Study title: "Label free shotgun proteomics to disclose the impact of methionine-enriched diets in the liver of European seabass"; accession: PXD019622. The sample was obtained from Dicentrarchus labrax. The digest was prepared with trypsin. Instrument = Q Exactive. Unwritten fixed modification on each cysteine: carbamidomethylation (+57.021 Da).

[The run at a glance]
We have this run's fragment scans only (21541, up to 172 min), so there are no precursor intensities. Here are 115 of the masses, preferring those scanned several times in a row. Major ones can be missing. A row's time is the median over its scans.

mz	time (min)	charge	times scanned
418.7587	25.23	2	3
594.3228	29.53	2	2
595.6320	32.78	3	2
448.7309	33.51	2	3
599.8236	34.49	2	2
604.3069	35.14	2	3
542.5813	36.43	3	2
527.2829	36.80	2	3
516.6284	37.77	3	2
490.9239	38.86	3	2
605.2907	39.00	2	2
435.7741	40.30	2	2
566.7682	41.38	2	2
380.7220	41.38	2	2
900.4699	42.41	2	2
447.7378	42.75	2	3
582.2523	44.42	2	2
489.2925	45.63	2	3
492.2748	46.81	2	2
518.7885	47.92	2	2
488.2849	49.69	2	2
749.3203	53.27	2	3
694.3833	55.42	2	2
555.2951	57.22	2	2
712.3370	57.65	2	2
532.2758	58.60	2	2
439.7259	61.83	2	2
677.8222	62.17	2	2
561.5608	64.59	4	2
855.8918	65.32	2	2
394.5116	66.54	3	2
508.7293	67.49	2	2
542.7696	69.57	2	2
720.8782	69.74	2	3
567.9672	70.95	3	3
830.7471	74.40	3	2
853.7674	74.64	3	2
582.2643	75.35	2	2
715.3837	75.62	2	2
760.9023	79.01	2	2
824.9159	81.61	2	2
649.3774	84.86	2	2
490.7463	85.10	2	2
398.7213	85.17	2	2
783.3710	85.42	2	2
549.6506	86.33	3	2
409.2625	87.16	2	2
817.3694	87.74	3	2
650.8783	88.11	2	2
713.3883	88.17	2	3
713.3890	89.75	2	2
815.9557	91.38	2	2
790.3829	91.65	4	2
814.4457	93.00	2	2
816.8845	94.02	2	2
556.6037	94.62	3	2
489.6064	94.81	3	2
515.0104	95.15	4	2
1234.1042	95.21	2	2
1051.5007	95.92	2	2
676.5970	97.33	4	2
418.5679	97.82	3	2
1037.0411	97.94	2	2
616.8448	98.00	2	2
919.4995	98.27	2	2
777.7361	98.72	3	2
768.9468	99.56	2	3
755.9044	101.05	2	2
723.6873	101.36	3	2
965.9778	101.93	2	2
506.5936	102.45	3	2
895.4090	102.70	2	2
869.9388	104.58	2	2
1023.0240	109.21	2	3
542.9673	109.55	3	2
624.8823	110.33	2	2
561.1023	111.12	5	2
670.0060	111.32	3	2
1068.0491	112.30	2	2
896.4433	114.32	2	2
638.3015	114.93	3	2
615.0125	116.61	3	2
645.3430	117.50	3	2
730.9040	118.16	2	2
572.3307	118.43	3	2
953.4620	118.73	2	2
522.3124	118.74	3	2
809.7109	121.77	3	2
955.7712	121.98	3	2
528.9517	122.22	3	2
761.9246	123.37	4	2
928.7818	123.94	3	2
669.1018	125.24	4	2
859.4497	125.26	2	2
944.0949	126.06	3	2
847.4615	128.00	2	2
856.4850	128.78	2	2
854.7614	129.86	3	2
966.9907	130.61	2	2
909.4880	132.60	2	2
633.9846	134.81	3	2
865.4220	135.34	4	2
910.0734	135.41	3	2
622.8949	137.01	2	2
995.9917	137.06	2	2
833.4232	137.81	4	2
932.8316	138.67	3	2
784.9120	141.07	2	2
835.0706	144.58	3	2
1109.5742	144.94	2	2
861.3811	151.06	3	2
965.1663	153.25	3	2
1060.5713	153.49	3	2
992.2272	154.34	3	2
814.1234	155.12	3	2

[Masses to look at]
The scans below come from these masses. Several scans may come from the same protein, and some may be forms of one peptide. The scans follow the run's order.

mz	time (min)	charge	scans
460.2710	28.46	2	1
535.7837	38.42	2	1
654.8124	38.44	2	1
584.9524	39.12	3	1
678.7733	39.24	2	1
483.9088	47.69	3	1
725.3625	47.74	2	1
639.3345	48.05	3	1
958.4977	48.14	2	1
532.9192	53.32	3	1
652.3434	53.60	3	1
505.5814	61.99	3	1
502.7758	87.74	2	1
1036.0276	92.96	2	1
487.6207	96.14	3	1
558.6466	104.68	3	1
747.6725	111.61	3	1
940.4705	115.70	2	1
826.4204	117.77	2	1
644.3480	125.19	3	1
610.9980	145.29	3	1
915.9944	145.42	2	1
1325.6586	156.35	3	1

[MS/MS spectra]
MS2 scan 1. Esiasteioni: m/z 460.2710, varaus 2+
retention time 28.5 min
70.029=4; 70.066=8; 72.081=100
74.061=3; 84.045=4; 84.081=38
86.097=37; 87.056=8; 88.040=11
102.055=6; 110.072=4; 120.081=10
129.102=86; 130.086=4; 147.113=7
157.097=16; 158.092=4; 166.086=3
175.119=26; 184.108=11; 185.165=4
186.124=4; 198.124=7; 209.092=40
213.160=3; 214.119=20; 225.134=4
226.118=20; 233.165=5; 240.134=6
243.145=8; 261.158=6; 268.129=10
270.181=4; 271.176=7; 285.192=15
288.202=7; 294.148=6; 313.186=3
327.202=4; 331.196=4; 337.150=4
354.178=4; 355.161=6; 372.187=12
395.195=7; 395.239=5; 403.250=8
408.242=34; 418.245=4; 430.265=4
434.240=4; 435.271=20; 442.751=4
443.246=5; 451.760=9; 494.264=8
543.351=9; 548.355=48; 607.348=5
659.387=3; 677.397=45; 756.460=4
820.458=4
Identified fragments:
147.113 → y1
294.148 → y2
395.195 → y3
494.264 → y4
607.348 → y5
820.458 → y8
157.097 → b2
214.119 → b3
313.186 → b4
130.086 → y1-NH3
331.196 → y3-CH4SO
430.265 → y4-CH4SO
543.351 → y5-CH4SO
756.460 → y8-CH4SO
129.102 → a2
186.124 → a3
285.192 → a4
270.181 → int GVI
327.202 → int GGVI
72.081 → Imm-V
74.061 → Imm-T
84.081 → Imm-K-NH3
86.097 → Imm-L/I
Putative IDs:
* VGGVIVTM[Oxidation]K [90%]
Source protein: Phenazine biosynthesis like protein domain containing (LOC127351116, A0A8P4KPN2)
Probably co-isolated: NKEIFLR, 2+, precursor 460.27. Ions: y1 175.119, b2 243.145, y2 288.202, b3 372.187, y3 435.271, y4 548.355, y5 677.397

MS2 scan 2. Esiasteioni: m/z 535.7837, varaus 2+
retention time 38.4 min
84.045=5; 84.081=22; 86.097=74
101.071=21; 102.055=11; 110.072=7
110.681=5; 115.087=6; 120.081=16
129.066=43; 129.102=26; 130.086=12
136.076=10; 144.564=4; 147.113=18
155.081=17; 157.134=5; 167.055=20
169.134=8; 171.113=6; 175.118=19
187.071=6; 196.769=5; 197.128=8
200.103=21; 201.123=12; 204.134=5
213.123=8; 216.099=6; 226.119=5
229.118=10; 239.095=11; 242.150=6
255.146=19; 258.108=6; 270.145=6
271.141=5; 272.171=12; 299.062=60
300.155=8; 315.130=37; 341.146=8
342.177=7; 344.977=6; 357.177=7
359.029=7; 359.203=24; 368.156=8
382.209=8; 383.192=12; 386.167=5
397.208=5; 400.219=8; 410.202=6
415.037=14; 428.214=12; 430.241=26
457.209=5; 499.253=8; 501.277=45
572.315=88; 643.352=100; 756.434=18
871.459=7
Identified fragments:
175.118 → y1
272.171 → y2
359.203 → y3
430.241 → y4
501.277 → y5
572.315 → y6
643.352 → y7
756.434 → y8
871.459 → y9
129.066 → b2
200.103 → b3
315.130 → b4
428.214 → b5
499.253 → b6
255.146 → y2-NH3
342.177 → y3-NH3
410.202 → b5-H2O
101.071 → a2
400.219 → a5
187.071 → int AD
201.123 → int DL-CO
229.118 → int DL
258.108 → int AAD
300.155 → int ADL
86.097 → Imm-L/I
Putative IDs:
* GAADLAAAASPR [75%]

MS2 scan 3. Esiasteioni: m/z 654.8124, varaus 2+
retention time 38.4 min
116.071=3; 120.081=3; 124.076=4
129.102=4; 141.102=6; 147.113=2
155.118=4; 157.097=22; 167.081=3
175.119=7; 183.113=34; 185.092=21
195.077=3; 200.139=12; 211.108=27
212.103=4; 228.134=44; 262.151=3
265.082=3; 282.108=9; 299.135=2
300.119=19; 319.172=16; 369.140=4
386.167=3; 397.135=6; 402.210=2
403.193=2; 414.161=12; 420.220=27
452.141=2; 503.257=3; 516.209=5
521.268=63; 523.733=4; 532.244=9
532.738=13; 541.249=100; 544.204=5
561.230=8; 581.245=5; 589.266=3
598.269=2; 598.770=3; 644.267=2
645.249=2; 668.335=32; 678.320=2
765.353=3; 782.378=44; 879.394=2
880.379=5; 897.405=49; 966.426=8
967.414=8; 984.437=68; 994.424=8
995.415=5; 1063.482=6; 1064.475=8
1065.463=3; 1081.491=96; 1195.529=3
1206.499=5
Identified fragments:
175.119 → y1
262.151 → y2
319.172 → y3
420.220 → y4
521.268 → y5
668.335 → y6
782.378 → y7
897.405 → y8
984.437 → y9
1081.491 → y10
541.249 → y10^2
1195.529 → y11
598.269 → y11^2
228.134 → b2
402.210 → y4-H2O
403.193 → y4-NH3
503.257 → y5-H2O
765.353 → y7-NH3
879.394 → y8-H2O
880.379 → y8-NH3
966.426 → y9-H2O
967.414 → y9-NH3
1063.482 → y10-H2O
532.244 → y10-H2O^2
532.738 → y10-NH3^2
589.266 → y11-H2O^2
211.108 → b2-NH3
200.139 → a2
157.097 → int PS-CO
167.081 → int PS-H2O
185.092 → int PS
212.103 → int NP
282.108 → int PSD-H2O
299.135 → int NPS
300.119 → int PSD
414.161 → int NPSD
561.230 → int PSDNF
120.081 → Imm-F
598.770 → y11^2 iso1
Putative IDs:
* INPSDNFTTGSR [99%]
Source protein: Phenazine biosynthesis like protein domain containing (LOC127351116, A0A8P4KPN2)

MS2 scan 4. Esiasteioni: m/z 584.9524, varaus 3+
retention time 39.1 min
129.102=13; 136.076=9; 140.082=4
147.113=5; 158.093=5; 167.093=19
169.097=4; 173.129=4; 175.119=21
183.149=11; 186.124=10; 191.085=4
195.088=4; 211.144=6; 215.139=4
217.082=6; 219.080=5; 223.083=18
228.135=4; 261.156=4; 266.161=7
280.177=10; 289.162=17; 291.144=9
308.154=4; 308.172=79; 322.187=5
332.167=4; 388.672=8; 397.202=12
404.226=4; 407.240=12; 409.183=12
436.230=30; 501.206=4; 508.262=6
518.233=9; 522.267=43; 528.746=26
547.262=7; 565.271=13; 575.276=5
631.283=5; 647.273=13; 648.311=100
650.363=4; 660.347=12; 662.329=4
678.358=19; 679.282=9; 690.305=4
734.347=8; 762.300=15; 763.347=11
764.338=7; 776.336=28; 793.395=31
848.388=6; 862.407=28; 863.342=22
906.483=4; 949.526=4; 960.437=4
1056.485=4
Identified fragments:
175.119 → y1
404.226 → y3
679.282 → y5
776.336 → y6
388.672 → y6^2
508.262 → b4
793.395 → b7
397.202 → b7^2
906.483 → b8
158.093 → y1-NH3
Putative IDs:
* RHVDIGDLAPCDTQR [99%]
Source protein: malate synthase (A0A8C4DS55)
Probably co-isolated: ELQHGIPITDENDNR, 3+, precursor 584.28. Ions: y2 289.162, y4 518.233, b5 565.271, y5 647.273, b6 678.358, y6 762.300

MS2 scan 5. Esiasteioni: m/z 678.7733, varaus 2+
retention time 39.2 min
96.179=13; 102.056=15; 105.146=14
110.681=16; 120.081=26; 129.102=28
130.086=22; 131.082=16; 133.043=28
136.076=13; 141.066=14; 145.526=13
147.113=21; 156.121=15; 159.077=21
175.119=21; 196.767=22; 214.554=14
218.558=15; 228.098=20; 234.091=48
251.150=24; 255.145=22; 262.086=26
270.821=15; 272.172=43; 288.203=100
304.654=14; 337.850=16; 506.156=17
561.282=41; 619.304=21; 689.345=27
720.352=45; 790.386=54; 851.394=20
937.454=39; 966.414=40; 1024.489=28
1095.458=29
Identified fragments:
175.119 → y1
288.203 → y2
619.304 → y5
720.352 → y6
851.394 → y7
966.414 → y8
1095.458 → y9
262.086 → b2
506.156 → b4
133.043 → a1
234.091 → a2
102.056 → Imm-E
Putative IDs:
* CTEDMTTDDLR [99%]
Source protein: TAR DNA-binding protein 43 (tardbpb, A0A8P4K088)

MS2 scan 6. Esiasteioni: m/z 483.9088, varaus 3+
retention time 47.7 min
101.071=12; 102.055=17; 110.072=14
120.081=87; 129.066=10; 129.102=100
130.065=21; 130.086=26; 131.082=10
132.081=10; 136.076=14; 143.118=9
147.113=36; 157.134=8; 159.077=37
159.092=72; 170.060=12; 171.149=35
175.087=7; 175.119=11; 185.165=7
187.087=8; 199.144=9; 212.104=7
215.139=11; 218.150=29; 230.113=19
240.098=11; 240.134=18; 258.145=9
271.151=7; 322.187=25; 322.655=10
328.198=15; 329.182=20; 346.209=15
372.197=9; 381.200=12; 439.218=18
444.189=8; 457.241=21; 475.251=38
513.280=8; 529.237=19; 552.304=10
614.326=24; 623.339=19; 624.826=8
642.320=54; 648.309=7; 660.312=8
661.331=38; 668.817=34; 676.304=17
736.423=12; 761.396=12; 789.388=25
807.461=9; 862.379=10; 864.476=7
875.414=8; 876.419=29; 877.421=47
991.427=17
Identified fragments:
147.113 → y1
218.150 → y2
346.209 → y3
475.251 → y4
661.331 → y5
668.817 → y10^2
513.280 → b4
642.320 → b5
789.388 → b6
129.102 → y1-H2O
130.086 → y1-NH3
328.198 → y3-H2O
329.182 → y3-NH3
457.241 → y4-H2O
322.655 → y5-NH3^2
614.326 → a5
761.396 → a6
271.151 → int NR
444.189 → int WEQ
529.237 → int NREE
101.071 → Imm-Q
102.055 → Imm-E
120.081 → Imm-F
159.092 → Imm-W
Putative IDs:
* INREEFWEQAK [99%]
Source protein: Drebrin (dbn1, A0A8P4KQN4)

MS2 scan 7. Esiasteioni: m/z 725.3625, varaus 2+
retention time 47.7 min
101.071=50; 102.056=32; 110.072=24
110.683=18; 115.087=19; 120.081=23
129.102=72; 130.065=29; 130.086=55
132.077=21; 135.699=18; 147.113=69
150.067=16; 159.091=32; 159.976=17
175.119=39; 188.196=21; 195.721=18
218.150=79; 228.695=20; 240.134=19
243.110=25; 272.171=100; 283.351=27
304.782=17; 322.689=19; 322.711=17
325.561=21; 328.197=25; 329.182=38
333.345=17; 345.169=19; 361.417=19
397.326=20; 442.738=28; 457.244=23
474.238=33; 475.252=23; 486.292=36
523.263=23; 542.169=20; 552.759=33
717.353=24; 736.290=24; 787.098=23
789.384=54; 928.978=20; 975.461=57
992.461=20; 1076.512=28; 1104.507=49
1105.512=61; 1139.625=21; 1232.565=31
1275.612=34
Same neutral mass as scan 6, in a different charge state and at about the same time. Recurring here: that scan's b6, y1, y2 and y4.
Identified fragments:
147.113 → y1
218.150 → y2
475.252 → y4
789.384 → b6
975.461 → b7
1104.507 → b8
552.759 → b8^2
1232.565 → b9
129.102 → y1-H2O
130.086 → y1-NH3
328.197 → y3-H2O
329.182 → y3-NH3
457.244 → y4-H2O
1076.512 → a8
101.071 → Imm-Q
102.056 → Imm-E
120.081 → Imm-F
159.091 → Imm-W
1105.512 → b8 iso1
Putative IDs:
* INREEFWEQAK [98%]
Source protein: Drebrin (dbn1, A0A8P4KQN4)

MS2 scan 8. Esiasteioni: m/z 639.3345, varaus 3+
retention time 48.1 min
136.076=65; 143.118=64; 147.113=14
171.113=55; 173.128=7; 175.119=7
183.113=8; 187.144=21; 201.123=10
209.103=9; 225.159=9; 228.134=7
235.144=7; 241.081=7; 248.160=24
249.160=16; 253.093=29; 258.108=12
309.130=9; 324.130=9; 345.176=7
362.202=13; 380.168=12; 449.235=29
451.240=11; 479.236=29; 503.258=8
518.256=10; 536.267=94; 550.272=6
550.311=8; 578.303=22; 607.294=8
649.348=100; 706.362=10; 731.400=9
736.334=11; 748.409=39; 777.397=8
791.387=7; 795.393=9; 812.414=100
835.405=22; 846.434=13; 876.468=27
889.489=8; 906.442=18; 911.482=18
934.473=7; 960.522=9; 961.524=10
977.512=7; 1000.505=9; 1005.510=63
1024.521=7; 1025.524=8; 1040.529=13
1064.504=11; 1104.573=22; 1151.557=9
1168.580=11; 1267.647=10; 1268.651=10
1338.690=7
Identified fragments:
147.113 → y1
248.160 → y2
362.202 → y3
449.235 → y4
536.267 → y5
812.414 → y7
911.482 → y8
1040.529 → y9
1168.580 → y10
1338.690 → y12
795.393 → y14^2
171.113 → b2
578.303 → b6
748.409 → b8
876.468 → b9
1005.510 → b10
503.258 → b10^2
1104.573 → b11
1267.647 → b12
345.176 → y3-NH3
518.256 → y5-H2O
1151.557 → y10-NH3
143.118 → a2
550.311 → a6
977.512 → a10
173.128 → int LS-CO
183.113 → int LS-H2O
201.123 → int LS
209.103 → int HA
228.134 → int VQ
258.108 → int QE
309.130 → int GNH
380.168 → int GNHA
136.076 → Imm-Y
1268.651 → b12 iso1
Putative IDs:
* VAVGNHAVQEVYLSSNTK [99%]
Source protein: Phenazine biosynthesis like protein domain containing (LOC127351116, A0A8P4KPN2)

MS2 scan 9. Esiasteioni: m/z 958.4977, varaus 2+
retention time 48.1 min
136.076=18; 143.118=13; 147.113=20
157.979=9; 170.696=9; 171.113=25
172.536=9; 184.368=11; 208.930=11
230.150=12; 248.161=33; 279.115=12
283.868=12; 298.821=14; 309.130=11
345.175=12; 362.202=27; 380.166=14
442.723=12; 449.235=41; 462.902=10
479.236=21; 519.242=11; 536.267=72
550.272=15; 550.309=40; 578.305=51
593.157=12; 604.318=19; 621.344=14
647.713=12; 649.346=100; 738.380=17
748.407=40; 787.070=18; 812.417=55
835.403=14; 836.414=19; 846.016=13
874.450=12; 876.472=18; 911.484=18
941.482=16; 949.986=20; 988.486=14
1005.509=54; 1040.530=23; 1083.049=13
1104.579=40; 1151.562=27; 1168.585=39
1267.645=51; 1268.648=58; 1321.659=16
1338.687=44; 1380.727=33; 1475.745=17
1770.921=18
Same neutral mass as scan 8, in a different charge state and at about the same time. Recurring here: that scan's y3, y4, y5, y7, y8, y9, y10 and y12.
Identified fragments:
147.113 → y1
248.161 → y2
362.202 → y3
449.235 → y4
536.267 → y5
812.417 → y7
911.484 → y8
1040.530 → y9
1168.585 → y10
1338.687 → y12
1475.745 → y13
738.380 → y13^2
171.113 → b2
578.305 → b6
649.346 → b7
748.407 → b8
876.472 → b9
1005.509 → b10
1104.579 → b11
1267.645 → b12
1380.727 → b13
230.150 → y2-H2O
345.175 → y3-NH3
519.242 → y5-NH3
1151.562 → y10-NH3
1321.659 → y12-NH3
988.486 → b10-NH3
143.118 → a2
550.309 → a6
621.344 → a7
949.986 → prec-NH3^2
309.130 → int GNH
380.166 → int GNHA
136.076 → Imm-Y
1268.648 → b12 iso1
Putative IDs:
* VAVGNHAVQEVYLSSNTK [99%]
Source protein: Phenazine biosynthesis like protein domain containing (LOC127351116, A0A8P4KPN2)

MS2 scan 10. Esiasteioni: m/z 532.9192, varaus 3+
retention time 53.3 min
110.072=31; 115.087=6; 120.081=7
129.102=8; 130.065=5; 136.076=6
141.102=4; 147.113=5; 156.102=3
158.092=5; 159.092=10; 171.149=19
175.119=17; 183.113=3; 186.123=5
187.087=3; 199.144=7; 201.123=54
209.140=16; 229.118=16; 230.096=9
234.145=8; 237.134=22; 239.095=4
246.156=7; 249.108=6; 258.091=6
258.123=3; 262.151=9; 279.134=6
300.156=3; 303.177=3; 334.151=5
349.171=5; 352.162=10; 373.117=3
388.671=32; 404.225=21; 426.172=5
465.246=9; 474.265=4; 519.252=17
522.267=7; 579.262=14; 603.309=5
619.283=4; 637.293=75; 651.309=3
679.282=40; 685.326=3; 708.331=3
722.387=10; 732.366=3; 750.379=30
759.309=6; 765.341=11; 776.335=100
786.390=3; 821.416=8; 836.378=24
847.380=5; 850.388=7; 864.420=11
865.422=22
Against scan 4, this peptide measures about 156.10 Da lighter. Recurring here: that scan's y1, y3, y5, y6 and y6^2. Moved by the same mass: scan 4's b4 to 352.162 (b3 here), b7 to 637.293 (b6 here), b8 to 750.379 (b7 here).
Identified fragments:
175.119 → y1
303.177 → y2
404.225 → y3
519.252 → y4
679.282 → y5
776.335 → y6
388.671 → y6^2
847.380 → y7
237.134 → b2
352.162 → b3
465.246 → b4
522.267 → b5
637.293 → b6
750.379 → b7
821.416 → b8
158.092 → y1-NH3
759.309 → y6-NH3
334.151 → b3-H2O
619.283 → b6-H2O
732.366 → b7-H2O
209.140 → a2
722.387 → a7
201.123 → int DI-CO
229.118 → int DI
230.096 → int PC-CO
258.091 → int PC
300.156 → int DLA
373.117 → int PCD
110.072 → Imm-H
Putative IDs:
* HVDIGDLAPCDTQR [99%]
Source protein: malate synthase (A0A8C4DS55)

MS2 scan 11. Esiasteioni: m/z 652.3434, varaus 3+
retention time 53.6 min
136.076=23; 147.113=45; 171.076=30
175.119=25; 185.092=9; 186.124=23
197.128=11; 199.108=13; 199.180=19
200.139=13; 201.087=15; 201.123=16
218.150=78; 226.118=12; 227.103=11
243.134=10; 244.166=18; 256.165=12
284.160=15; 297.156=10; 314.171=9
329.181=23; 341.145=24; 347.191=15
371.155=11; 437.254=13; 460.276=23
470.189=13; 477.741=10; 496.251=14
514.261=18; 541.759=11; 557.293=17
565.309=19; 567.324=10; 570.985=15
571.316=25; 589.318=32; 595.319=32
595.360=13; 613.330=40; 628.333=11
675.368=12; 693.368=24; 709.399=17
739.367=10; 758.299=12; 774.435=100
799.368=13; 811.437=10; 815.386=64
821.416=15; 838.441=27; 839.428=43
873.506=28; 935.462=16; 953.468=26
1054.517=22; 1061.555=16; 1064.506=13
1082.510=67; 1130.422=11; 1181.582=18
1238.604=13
Identified fragments:
147.113 → y1
218.150 → y2
347.191 → y3
460.276 → y4
589.318 → y5
774.435 → y7
873.506 → y8
437.254 → y8^2
570.985 → y15^3
514.261 → b4
613.330 → b5
839.428 → b7
953.468 → b8
1082.510 → b9
541.759 → b9^2
1181.582 → b10
1238.604 → b11
200.139 → y2-H2O
201.123 → y2-NH3
329.181 → y3-H2O
496.251 → b4-H2O
595.319 → b5-H2O
821.416 → b7-H2O
935.462 → b8-H2O
1064.506 → b9-H2O
739.367 → b13-H2O^2
1054.517 → a9
186.124 → int GK
197.128 → int VP
199.108 → int PE-CO
201.087 → int EA
227.103 → int PE
243.134 → int EI
314.171 → int IEA
341.145 → int PEN
470.189 → int PENE
571.316 → y15^3 iso1
Putative IDs:
* EDLRVPENEVGKEIEAK [99%]
Source protein: Eukaryotic translation initiation factor 5A (A0A8C4F0L8)

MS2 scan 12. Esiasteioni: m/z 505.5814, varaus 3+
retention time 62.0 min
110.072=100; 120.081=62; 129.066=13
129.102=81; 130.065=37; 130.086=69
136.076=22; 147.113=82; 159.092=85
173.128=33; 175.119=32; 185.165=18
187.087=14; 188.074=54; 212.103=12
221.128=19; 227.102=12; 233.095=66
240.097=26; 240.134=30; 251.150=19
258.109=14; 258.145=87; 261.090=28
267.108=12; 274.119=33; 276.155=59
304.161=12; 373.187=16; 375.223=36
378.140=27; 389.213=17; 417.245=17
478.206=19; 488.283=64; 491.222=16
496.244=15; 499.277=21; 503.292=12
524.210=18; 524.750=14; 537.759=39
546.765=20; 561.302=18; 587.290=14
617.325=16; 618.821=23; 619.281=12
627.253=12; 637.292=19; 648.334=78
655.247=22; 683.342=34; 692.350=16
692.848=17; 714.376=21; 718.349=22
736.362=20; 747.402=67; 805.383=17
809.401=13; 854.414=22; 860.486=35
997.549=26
Identified fragments:
147.113 → y1
276.155 → y2
375.223 → y3
561.302 → y4
648.334 → y5
747.402 → y6
860.486 → y7
997.549 → y8
499.277 → y8^2
692.350 → y11^2
261.090 → b2
655.247 → b5
129.102 → y1-H2O
130.086 → y1-NH3
258.145 → y2-H2O
618.821 → y10-H2O^2
683.342 → y11-H2O^2
233.095 → a2
627.253 → a5
240.097 → int EQ-H2O
251.150 → int HL
258.109 → int EQ
267.108 → int EH
274.119 → int SW
373.187 → int VSW
524.210 → int EQEH
110.072 → Imm-H
159.092 → Imm-W
692.848 → y11^2 iso1
Putative IDs:
* MEQEHLVSWVEK [99%]
Source protein: ATP synthase subunit b (atp5pb, A0A8C4I1W6)
Probably co-isolated: RTFAYTNHTVLPEALER, 4+, precursor 505.27. Ions: y1 175.119, y2 304.161, y3 417.245, y4 488.283, y5 617.325, y6 714.376, b7 854.414

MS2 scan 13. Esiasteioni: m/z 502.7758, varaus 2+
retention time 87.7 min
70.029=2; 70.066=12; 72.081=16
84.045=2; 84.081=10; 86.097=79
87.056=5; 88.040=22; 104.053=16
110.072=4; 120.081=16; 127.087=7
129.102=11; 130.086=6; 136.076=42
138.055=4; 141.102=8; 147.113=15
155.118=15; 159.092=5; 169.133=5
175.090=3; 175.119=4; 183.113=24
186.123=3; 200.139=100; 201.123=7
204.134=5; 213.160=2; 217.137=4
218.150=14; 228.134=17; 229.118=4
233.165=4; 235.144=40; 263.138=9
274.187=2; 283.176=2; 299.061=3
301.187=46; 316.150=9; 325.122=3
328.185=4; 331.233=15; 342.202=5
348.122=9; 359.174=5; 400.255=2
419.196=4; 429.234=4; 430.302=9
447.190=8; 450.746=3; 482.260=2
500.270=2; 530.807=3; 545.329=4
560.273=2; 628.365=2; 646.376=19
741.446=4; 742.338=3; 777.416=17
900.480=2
Identified fragments:
147.113 → y1
218.150 → y2
331.233 → y3
430.302 → y4
545.329 → y5
646.376 → y6
777.416 → y7
228.134 → b2
359.174 → b3
129.102 → y1-H2O
130.086 → y1-NH3
201.123 → y2-NH3
628.365 → y6-H2O
87.056 → a1
200.139 → a2
213.160 → int VL
316.150 → int TDV
328.185 → int DVL
348.122 → int MTD
429.234 → int TDVL
447.190 → int MTDV
72.081 → Imm-V
84.081 → Imm-K-NH3
86.097 → Imm-L/I
88.040 → Imm-D
104.053 → Imm-M
Putative IDs:
* NLMTDVLAK [99%]
Source protein: Receptor expression-enhancing protein (reep5, A0A8C4NXY8)

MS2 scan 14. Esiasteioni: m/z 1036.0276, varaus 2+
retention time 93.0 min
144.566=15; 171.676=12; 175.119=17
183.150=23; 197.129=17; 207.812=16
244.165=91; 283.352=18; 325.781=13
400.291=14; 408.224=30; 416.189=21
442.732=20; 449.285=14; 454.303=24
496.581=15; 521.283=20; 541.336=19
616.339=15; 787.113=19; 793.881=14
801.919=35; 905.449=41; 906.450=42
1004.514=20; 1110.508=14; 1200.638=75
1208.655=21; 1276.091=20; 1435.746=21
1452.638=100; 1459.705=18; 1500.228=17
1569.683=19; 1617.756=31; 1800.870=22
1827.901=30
Identified fragments:
244.165 → y2
454.303 → y4
541.336 → y5
416.189 → b4
1617.756 → b16
1827.901 → b18
905.449 → b18-H2O^2
Putative IDs:
* RGSDECAIESIAVAASPIPK [90%]
Source protein: Dipeptidyl peptidase 1 (A0A8C4NQH2)

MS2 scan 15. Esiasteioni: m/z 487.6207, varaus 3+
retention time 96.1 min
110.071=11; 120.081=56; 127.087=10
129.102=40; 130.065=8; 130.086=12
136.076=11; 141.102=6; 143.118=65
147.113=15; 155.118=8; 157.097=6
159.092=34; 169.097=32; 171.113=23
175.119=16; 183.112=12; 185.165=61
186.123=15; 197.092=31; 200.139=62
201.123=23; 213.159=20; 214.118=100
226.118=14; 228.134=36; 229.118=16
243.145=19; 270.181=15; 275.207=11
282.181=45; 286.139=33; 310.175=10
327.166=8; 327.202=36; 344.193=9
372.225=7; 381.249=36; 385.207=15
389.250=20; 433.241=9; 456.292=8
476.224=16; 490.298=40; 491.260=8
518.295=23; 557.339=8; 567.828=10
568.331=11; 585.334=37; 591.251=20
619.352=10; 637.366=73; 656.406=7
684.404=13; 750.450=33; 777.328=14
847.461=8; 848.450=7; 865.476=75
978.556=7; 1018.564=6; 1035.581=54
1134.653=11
Identified fragments:
147.113 → y1
275.207 → y2
389.250 → y3
490.298 → y4
637.366 → y5
750.450 → y6
865.476 → y7
433.241 → y7^2
978.556 → y8
1035.581 → y9
518.295 → y9^2
1134.653 → y10
567.828 → y10^2
214.118 → b2
327.202 → b3
129.102 → y1-H2O
130.086 → y1-NH3
372.225 → y3-NH3
619.352 → y5-H2O
847.461 → y7-H2O
848.450 → y7-NH3
1018.564 → y9-NH3
197.092 → b2-NH3
310.175 → b3-NH3
186.123 → a2
143.118 → int GI-CO
157.097 → int VG
171.113 → int GI
185.165 → int LV-CO
200.139 → int NL-CO
201.123 → int ID-CO
213.159 → int LV
228.134 → int NL
229.118 → int ID
243.145 → int NK
270.181 → int LVG
286.139 → int GID
344.193 → int TNK
385.207 → int VGID
491.260 → int FTNK
120.081 → Imm-F
568.331 → y10^2 iso1
Putative IDs:
* VNLVGIDIFTNKK [99%]
Source protein: Eukaryotic translation initiation factor 5A (A0A8C4F0L8)

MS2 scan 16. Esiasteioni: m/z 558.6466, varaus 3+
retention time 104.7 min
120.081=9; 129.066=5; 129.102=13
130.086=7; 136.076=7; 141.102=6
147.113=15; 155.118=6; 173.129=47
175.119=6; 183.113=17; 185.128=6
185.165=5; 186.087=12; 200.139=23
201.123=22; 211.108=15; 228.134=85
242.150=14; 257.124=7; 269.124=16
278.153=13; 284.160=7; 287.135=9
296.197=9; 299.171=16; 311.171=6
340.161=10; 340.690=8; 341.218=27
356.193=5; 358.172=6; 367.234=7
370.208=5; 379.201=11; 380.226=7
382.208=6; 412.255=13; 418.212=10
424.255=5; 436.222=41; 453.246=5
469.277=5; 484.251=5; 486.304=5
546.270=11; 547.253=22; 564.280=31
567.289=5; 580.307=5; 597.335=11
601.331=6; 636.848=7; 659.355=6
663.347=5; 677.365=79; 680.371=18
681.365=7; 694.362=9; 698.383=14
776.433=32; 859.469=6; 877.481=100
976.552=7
Identified fragments:
147.113 → y1
278.153 → y2
379.201 → y3
436.222 → y4
564.280 → y5
677.365 → y6
776.433 → y7
877.481 → y8
976.552 → y9
228.134 → b2
341.218 → b3
412.255 → b4
469.277 → b5
597.335 → b6
698.383 → b7
129.102 → y1-H2O
130.086 → y1-NH3
418.212 → y4-H2O
546.270 → y5-H2O
547.253 → y5-NH3
659.355 → y6-H2O
859.469 → y8-H2O
211.108 → b2-NH3
580.307 → b6-NH3
680.371 → b7-H2O
200.139 → a2
129.066 → int AG
173.129 → int TV-CO
183.113 → int TV-H2O
185.128 → int IA
186.087 → int GQ
201.123 → int TV
242.150 → int LQ
257.124 → int AGQ
269.124 → int GQT-H2O
287.135 → int GQT
299.171 → int NIA
356.193 → int NIAG
358.172 → int AGQT
370.208 → int IAGQ
Putative IDs:
* INIAGQTVTVLQGTMK [99%]
Source protein: Phenazine biosynthesis like protein domain containing (LOC127351116, A0A8P4KPN2)

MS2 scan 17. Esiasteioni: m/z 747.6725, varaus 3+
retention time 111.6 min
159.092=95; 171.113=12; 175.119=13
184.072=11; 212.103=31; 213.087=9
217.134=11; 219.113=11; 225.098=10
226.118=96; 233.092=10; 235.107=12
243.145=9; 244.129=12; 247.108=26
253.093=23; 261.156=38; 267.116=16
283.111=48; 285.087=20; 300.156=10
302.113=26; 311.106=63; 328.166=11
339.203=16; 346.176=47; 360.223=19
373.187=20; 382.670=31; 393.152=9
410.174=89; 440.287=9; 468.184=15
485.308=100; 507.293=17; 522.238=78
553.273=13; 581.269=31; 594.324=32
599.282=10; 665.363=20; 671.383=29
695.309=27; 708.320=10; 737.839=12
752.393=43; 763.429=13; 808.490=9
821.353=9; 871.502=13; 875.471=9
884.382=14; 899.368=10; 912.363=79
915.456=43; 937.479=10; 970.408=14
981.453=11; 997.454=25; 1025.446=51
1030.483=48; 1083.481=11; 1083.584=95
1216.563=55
Identified fragments:
261.156 → y2
360.223 → y3
507.293 → y4
594.324 → y5
665.363 → y6
752.393 → y7
915.456 → y8
1030.483 → y9
1216.563 → y10
253.093 → b2
468.184 → b5
581.269 → b6
695.309 → b7
912.363 → b9
1025.446 → b10
243.145 → y2-H2O
244.129 → y2-NH3
393.152 → b4-H2O
225.098 → a2
553.273 → a6
997.454 → a10
159.092 → Imm-W
Putative IDs:
* DHSAGLNCGIWDYSASFVNK [99%]
Source protein: malate synthase (A0A8C4DS55)
Probably co-isolated: M[Oxidation]YVPDSIWPQIK, 2+, precursor 746.88. Ions: b2 311.106, b3 410.174, y4 485.308, y5 671.383, y7 871.502, y9 1083.584

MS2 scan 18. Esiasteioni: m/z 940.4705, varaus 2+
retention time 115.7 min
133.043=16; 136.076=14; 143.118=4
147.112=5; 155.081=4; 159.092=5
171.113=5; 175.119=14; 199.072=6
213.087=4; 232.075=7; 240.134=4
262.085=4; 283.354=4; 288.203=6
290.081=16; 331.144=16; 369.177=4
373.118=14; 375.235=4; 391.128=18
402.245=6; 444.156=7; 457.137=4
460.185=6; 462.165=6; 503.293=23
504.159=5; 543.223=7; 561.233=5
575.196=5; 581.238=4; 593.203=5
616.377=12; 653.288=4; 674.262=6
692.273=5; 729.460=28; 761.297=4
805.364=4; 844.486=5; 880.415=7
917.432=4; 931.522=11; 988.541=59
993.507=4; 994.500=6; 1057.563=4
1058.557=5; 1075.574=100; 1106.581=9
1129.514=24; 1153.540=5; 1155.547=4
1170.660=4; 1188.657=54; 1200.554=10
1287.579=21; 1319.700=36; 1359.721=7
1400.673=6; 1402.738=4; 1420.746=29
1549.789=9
Identified fragments:
175.119 → y1
288.203 → y2
402.245 → y3
503.293 → y4
616.377 → y5
729.460 → y6
844.486 → y7
931.522 → y8
988.541 → y9
1075.574 → y10
1188.657 → y11
1319.700 → y12
1420.746 → y13
1549.789 → y14
171.113 → b2
331.144 → b3
460.185 → b4
561.233 → b5
692.273 → b6
805.364 → b7
1057.563 → y10-H2O
1058.557 → y10-NH3
1402.738 → y13-H2O
543.223 → b5-H2O
674.262 → b6-H2O
143.118 → a2
232.075 → int AC
262.085 → int CE-CO
290.081 → int CE
373.118 → int CET-H2O
391.128 → int CET
462.165 → int ACET
133.043 → Imm-C(cam)
Putative IDs:
* VACETMLSGSDLLTNLR [99%]
Source protein: Dipeptidyl peptidase 2 (dpp7, A0A8C4DQM6)

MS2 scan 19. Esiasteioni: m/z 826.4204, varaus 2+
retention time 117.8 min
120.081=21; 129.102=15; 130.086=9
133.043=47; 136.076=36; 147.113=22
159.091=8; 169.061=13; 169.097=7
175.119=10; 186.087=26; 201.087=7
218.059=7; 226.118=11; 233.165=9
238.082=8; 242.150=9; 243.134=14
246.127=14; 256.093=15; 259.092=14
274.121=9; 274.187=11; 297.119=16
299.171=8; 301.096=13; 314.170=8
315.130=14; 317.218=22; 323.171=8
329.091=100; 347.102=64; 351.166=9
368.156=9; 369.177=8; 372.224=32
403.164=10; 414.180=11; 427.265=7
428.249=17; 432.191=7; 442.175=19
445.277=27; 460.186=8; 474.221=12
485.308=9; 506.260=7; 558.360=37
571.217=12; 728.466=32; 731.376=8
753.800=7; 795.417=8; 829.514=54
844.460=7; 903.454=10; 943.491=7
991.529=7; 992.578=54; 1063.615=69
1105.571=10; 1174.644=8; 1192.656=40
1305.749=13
Identified fragments:
147.113 → y1
317.218 → y3
445.277 → y4
558.360 → y5
728.466 → y7
829.514 → y8
992.578 → y9
1063.615 → y10
1192.656 → y11
1305.749 → y12
347.102 → b3
460.186 → b4
129.102 → y1-H2O
130.086 → y1-NH3
427.265 → y4-H2O
428.249 → y4-NH3
1174.644 → y11-H2O
169.061 → b2-H2O
329.091 → b3-H2O
442.175 → b4-H2O
571.217 → b5-H2O
432.191 → a4
186.087 → int QG
201.087 → int EA
218.059 → int GC
242.150 → int IQ
243.134 → int LE
246.127 → int CL-CO
274.121 → int CL
299.171 → int IQG
314.170 → int LEA
403.164 → int CLE
133.043 → Imm-C(cam)
136.076 → Imm-Y
Putative IDs:
* EGCLEAYTGIIQGLK [99%]
Source protein: Importin N-terminal domain-containing protein (A0A8C4GGJ0)

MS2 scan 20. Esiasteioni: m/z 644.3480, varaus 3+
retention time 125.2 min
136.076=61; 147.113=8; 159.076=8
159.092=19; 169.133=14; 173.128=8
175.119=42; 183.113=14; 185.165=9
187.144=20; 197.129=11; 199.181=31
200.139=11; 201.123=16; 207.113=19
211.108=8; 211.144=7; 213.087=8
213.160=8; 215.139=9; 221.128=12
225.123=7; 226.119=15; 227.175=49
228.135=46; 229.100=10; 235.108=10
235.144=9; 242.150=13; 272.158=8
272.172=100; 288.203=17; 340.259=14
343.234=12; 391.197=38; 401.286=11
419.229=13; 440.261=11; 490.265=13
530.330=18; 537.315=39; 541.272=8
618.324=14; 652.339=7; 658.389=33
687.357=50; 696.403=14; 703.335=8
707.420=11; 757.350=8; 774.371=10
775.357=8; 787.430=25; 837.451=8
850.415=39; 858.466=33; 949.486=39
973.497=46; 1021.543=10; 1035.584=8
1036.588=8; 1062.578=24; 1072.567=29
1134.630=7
Identified fragments:
175.119 → y1
288.203 → y2
401.286 → y3
530.330 → y4
658.389 → y5
787.430 → y6
858.466 → y7
973.497 → y8
1072.567 → y9
228.135 → b2
391.197 → b3
490.265 → b4
618.324 → b5
211.108 → b2-NH3
200.139 → a2
136.076 → Imm-Y
Putative IDs:
* INYVQLQVDAEQELIR [99%]
Source protein: Twinfilin-1 (twf1a, A0A8C4GWN9)

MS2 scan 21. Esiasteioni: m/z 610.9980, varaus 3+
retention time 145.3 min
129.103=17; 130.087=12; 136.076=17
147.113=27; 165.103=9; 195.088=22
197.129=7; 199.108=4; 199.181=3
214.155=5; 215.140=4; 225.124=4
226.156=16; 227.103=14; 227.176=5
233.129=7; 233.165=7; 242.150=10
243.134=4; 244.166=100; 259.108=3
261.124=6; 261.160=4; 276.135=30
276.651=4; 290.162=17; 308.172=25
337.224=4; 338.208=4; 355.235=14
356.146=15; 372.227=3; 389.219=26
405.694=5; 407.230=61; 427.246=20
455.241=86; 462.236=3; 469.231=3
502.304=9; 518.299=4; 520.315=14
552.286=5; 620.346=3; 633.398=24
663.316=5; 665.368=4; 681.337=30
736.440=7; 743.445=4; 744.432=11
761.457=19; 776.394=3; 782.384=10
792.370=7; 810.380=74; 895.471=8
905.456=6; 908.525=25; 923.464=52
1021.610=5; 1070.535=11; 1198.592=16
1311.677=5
Identified fragments:
147.113 → y1
244.166 → y2
407.230 → y3
520.315 → y4
633.398 → y5
761.457 → y6
908.525 → y7
1021.610 → y8
195.088 → b2
308.172 → b3
455.241 → b4
276.651 → b5^2
681.337 → b6
810.380 → b7
405.694 → b7^2
923.464 → b8
462.236 → b8^2
1070.535 → b9
1198.592 → b10
1311.677 → b11
129.103 → y1-H2O
130.087 → y1-NH3
226.156 → y2-H2O
389.219 → y3-H2O
502.304 → y4-H2O
744.432 → y6-NH3
290.162 → b3-H2O
792.370 → b7-H2O
905.456 → b8-H2O
427.246 → a4
782.384 → a7
895.471 → a8
199.108 → int PE-CO
199.181 → int LL-CO
214.155 → int QL-CO
215.140 → int EL-CO
225.124 → int EL-H2O
227.103 → int PE
227.176 → int LL
233.129 → int YP-CO
233.165 → int LF-CO
242.150 → int QL
243.134 → int EL
261.124 → int YP
261.160 → int LF
276.135 → int FQ
355.235 → int QLL
356.146 → int PEE
469.231 → int PEEL
518.299 → int QLLY
136.076 → Imm-Y
Putative IDs:
* HGLFPEELFQLLYPK [99%]
Source protein: ATP synthase subunit b (atp5pb, A0A8C4I1W6)

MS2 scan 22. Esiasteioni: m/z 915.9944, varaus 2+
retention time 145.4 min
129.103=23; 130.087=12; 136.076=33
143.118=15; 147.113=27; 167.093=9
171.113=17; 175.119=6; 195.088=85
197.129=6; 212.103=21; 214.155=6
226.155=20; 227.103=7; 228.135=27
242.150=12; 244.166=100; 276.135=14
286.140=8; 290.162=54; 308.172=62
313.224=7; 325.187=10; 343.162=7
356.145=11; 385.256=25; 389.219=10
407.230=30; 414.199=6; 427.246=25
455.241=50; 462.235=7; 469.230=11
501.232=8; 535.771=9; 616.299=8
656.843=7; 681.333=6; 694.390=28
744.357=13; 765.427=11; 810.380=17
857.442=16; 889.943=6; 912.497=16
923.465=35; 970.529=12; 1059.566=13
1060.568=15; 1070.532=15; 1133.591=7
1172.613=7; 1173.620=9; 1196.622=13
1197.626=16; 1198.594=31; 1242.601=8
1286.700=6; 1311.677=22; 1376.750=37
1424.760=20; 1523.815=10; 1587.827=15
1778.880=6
Same neutral mass as scan 21, in a different charge state and at about the same time. Recurring here: scan 21's b8, b8^2, b9, b10, b11, y1, y2 and y3.
Identified fragments:
147.113 → y1
244.166 → y2
407.230 → y3
1376.750 → y11
1523.815 → y12
195.088 → b2
308.172 → b3
455.241 → b4
681.333 → b6
810.380 → b7
923.465 → b8
462.235 → b8^2
1070.532 → b9
535.771 → b9^2
1198.594 → b10
1311.677 → b11
1424.760 → b12
1587.827 → b13
129.103 → y1-H2O
130.087 → y1-NH3
226.155 → y2-H2O
389.219 → y3-H2O
290.162 → b3-H2O
167.093 → a2
427.246 → a4
143.118 → int GL-CO
171.113 → int GL
214.155 → int QL-CO
227.103 → int PE
242.150 → int QL
276.135 → int FQ
356.145 → int PEE
469.230 → int PEEL
616.299 → int PEELF
744.357 → int PEELFQ
136.076 → Imm-Y
Putative IDs:
* HGLFPEELFQLLYPK [99%]
Source protein: ATP synthase subunit b (atp5pb, A0A8C4I1W6)

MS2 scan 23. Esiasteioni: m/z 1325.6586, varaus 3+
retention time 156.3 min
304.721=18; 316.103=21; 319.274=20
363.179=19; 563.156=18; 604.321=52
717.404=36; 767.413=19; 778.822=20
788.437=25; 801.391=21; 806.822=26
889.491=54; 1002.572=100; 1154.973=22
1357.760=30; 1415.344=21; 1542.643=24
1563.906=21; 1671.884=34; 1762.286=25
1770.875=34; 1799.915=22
Identified fragments:
363.179 → y3
604.321 → y5
717.404 → y6
788.437 → y7
889.491 → y8
1002.572 → y9
1357.760 → y12
1671.884 → y15
1799.915 → y16
801.391 → b8
Putative IDs:
* ESTLEAIGYICQDIDPEQLQENANQILTAIIQGMR [90%]
Source protein: Importin N-terminal domain-containing protein (A0A8C4GGJ0)

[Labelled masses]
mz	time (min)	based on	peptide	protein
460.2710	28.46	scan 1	VGGVIVTM[Oxidation]K	Phenazine biosynthesis like protein domain containing (A0A8P4KPN2)
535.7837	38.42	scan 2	GAADLAAAASPR (uncertain)	-
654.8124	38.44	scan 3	INPSDNFTTGSR	Phenazine biosynthesis like protein domain containing (A0A8P4KPN2)
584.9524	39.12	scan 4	RHVDIGDLAPCDTQR	malate synthase (A0A8C4DS55)
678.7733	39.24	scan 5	CTEDMTTDDLR	tardbpb
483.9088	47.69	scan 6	INREEFWEQAK	dbn1
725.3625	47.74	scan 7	INREEFWEQAK	dbn1
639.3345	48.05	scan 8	VAVGNHAVQEVYLSSNTK	Phenazine biosynthesis like protein domain containing (A0A8P4KPN2)
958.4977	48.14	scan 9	VAVGNHAVQEVYLSSNTK	Phenazine biosynthesis like protein domain containing (A0A8P4KPN2)
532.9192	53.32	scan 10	HVDIGDLAPCDTQR	malate synthase (A0A8C4DS55)
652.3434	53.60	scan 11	EDLRVPENEVGKEIEAK	Eukaryotic translation initiation factor 5A (A0A8C4F0L8)
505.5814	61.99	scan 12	MEQEHLVSWVEK	atp5pb
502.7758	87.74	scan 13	NLMTDVLAK	reep5
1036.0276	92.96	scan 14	RGSDECAIESIAVAASPIPK	Dipeptidyl peptidase 1 (A0A8C4NQH2)
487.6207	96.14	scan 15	VNLVGIDIFTNKK	Eukaryotic translation initiation factor 5A (A0A8C4F0L8)
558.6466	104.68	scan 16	INIAGQTVTVLQGTMK	Phenazine biosynthesis like protein domain containing (A0A8P4KPN2)
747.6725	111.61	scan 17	DHSAGLNCGIWDYSASFVNK	malate synthase (A0A8C4DS55)
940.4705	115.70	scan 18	VACETMLSGSDLLTNLR	dpp7
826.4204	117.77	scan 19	EGCLEAYTGIIQGLK	Importin N-terminal domain-containing protein (A0A8C4GGJ0)
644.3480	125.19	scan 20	INYVQLQVDAEQELIR	twf1a
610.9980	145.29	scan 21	HGLFPEELFQLLYPK	atp5pb
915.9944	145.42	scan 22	HGLFPEELFQLLYPK	atp5pb
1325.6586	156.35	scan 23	ESTLEAIGYICQDIDPEQLQENANQILTAIIQGMR	Importin N-terminal domain-containing protein (A0A8C4GGJ0)

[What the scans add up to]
- Scans 1, 3, 8, 9 and 16: 4 peptides of Phenazine biosynthesis like protein domain containing (LOC127351116, A0A8P4KPN2). These scans cover residues 57-68, 146-163, 197-205 and 275-290 of its 291 residues.
- Scans 4, 10 and 17: 3 peptides of malate synthase (A0A8C4DS55). These scans cover residues 100-114 and 272-291 of its 553 residues.
- Scans 11 and 15: 2 peptides of Eukaryotic translation initiation factor 5A (A0A8C4F0L8). These scans cover residues 57-69 and 111-127 of its 137 residues.
- Scans 12, 21 and 22: 2 peptides of ATP synthase subunit b (atp5pb, A0A8C4I1W6). These scans cover residues 52-66 and 206-217 of its 252 residues.
- Scans 19 and 23: 2 peptides of Importin N-terminal domain-containing protein (A0A8C4GGJ0). These scans cover residues 148-182 and 765-779 of its 878 residues.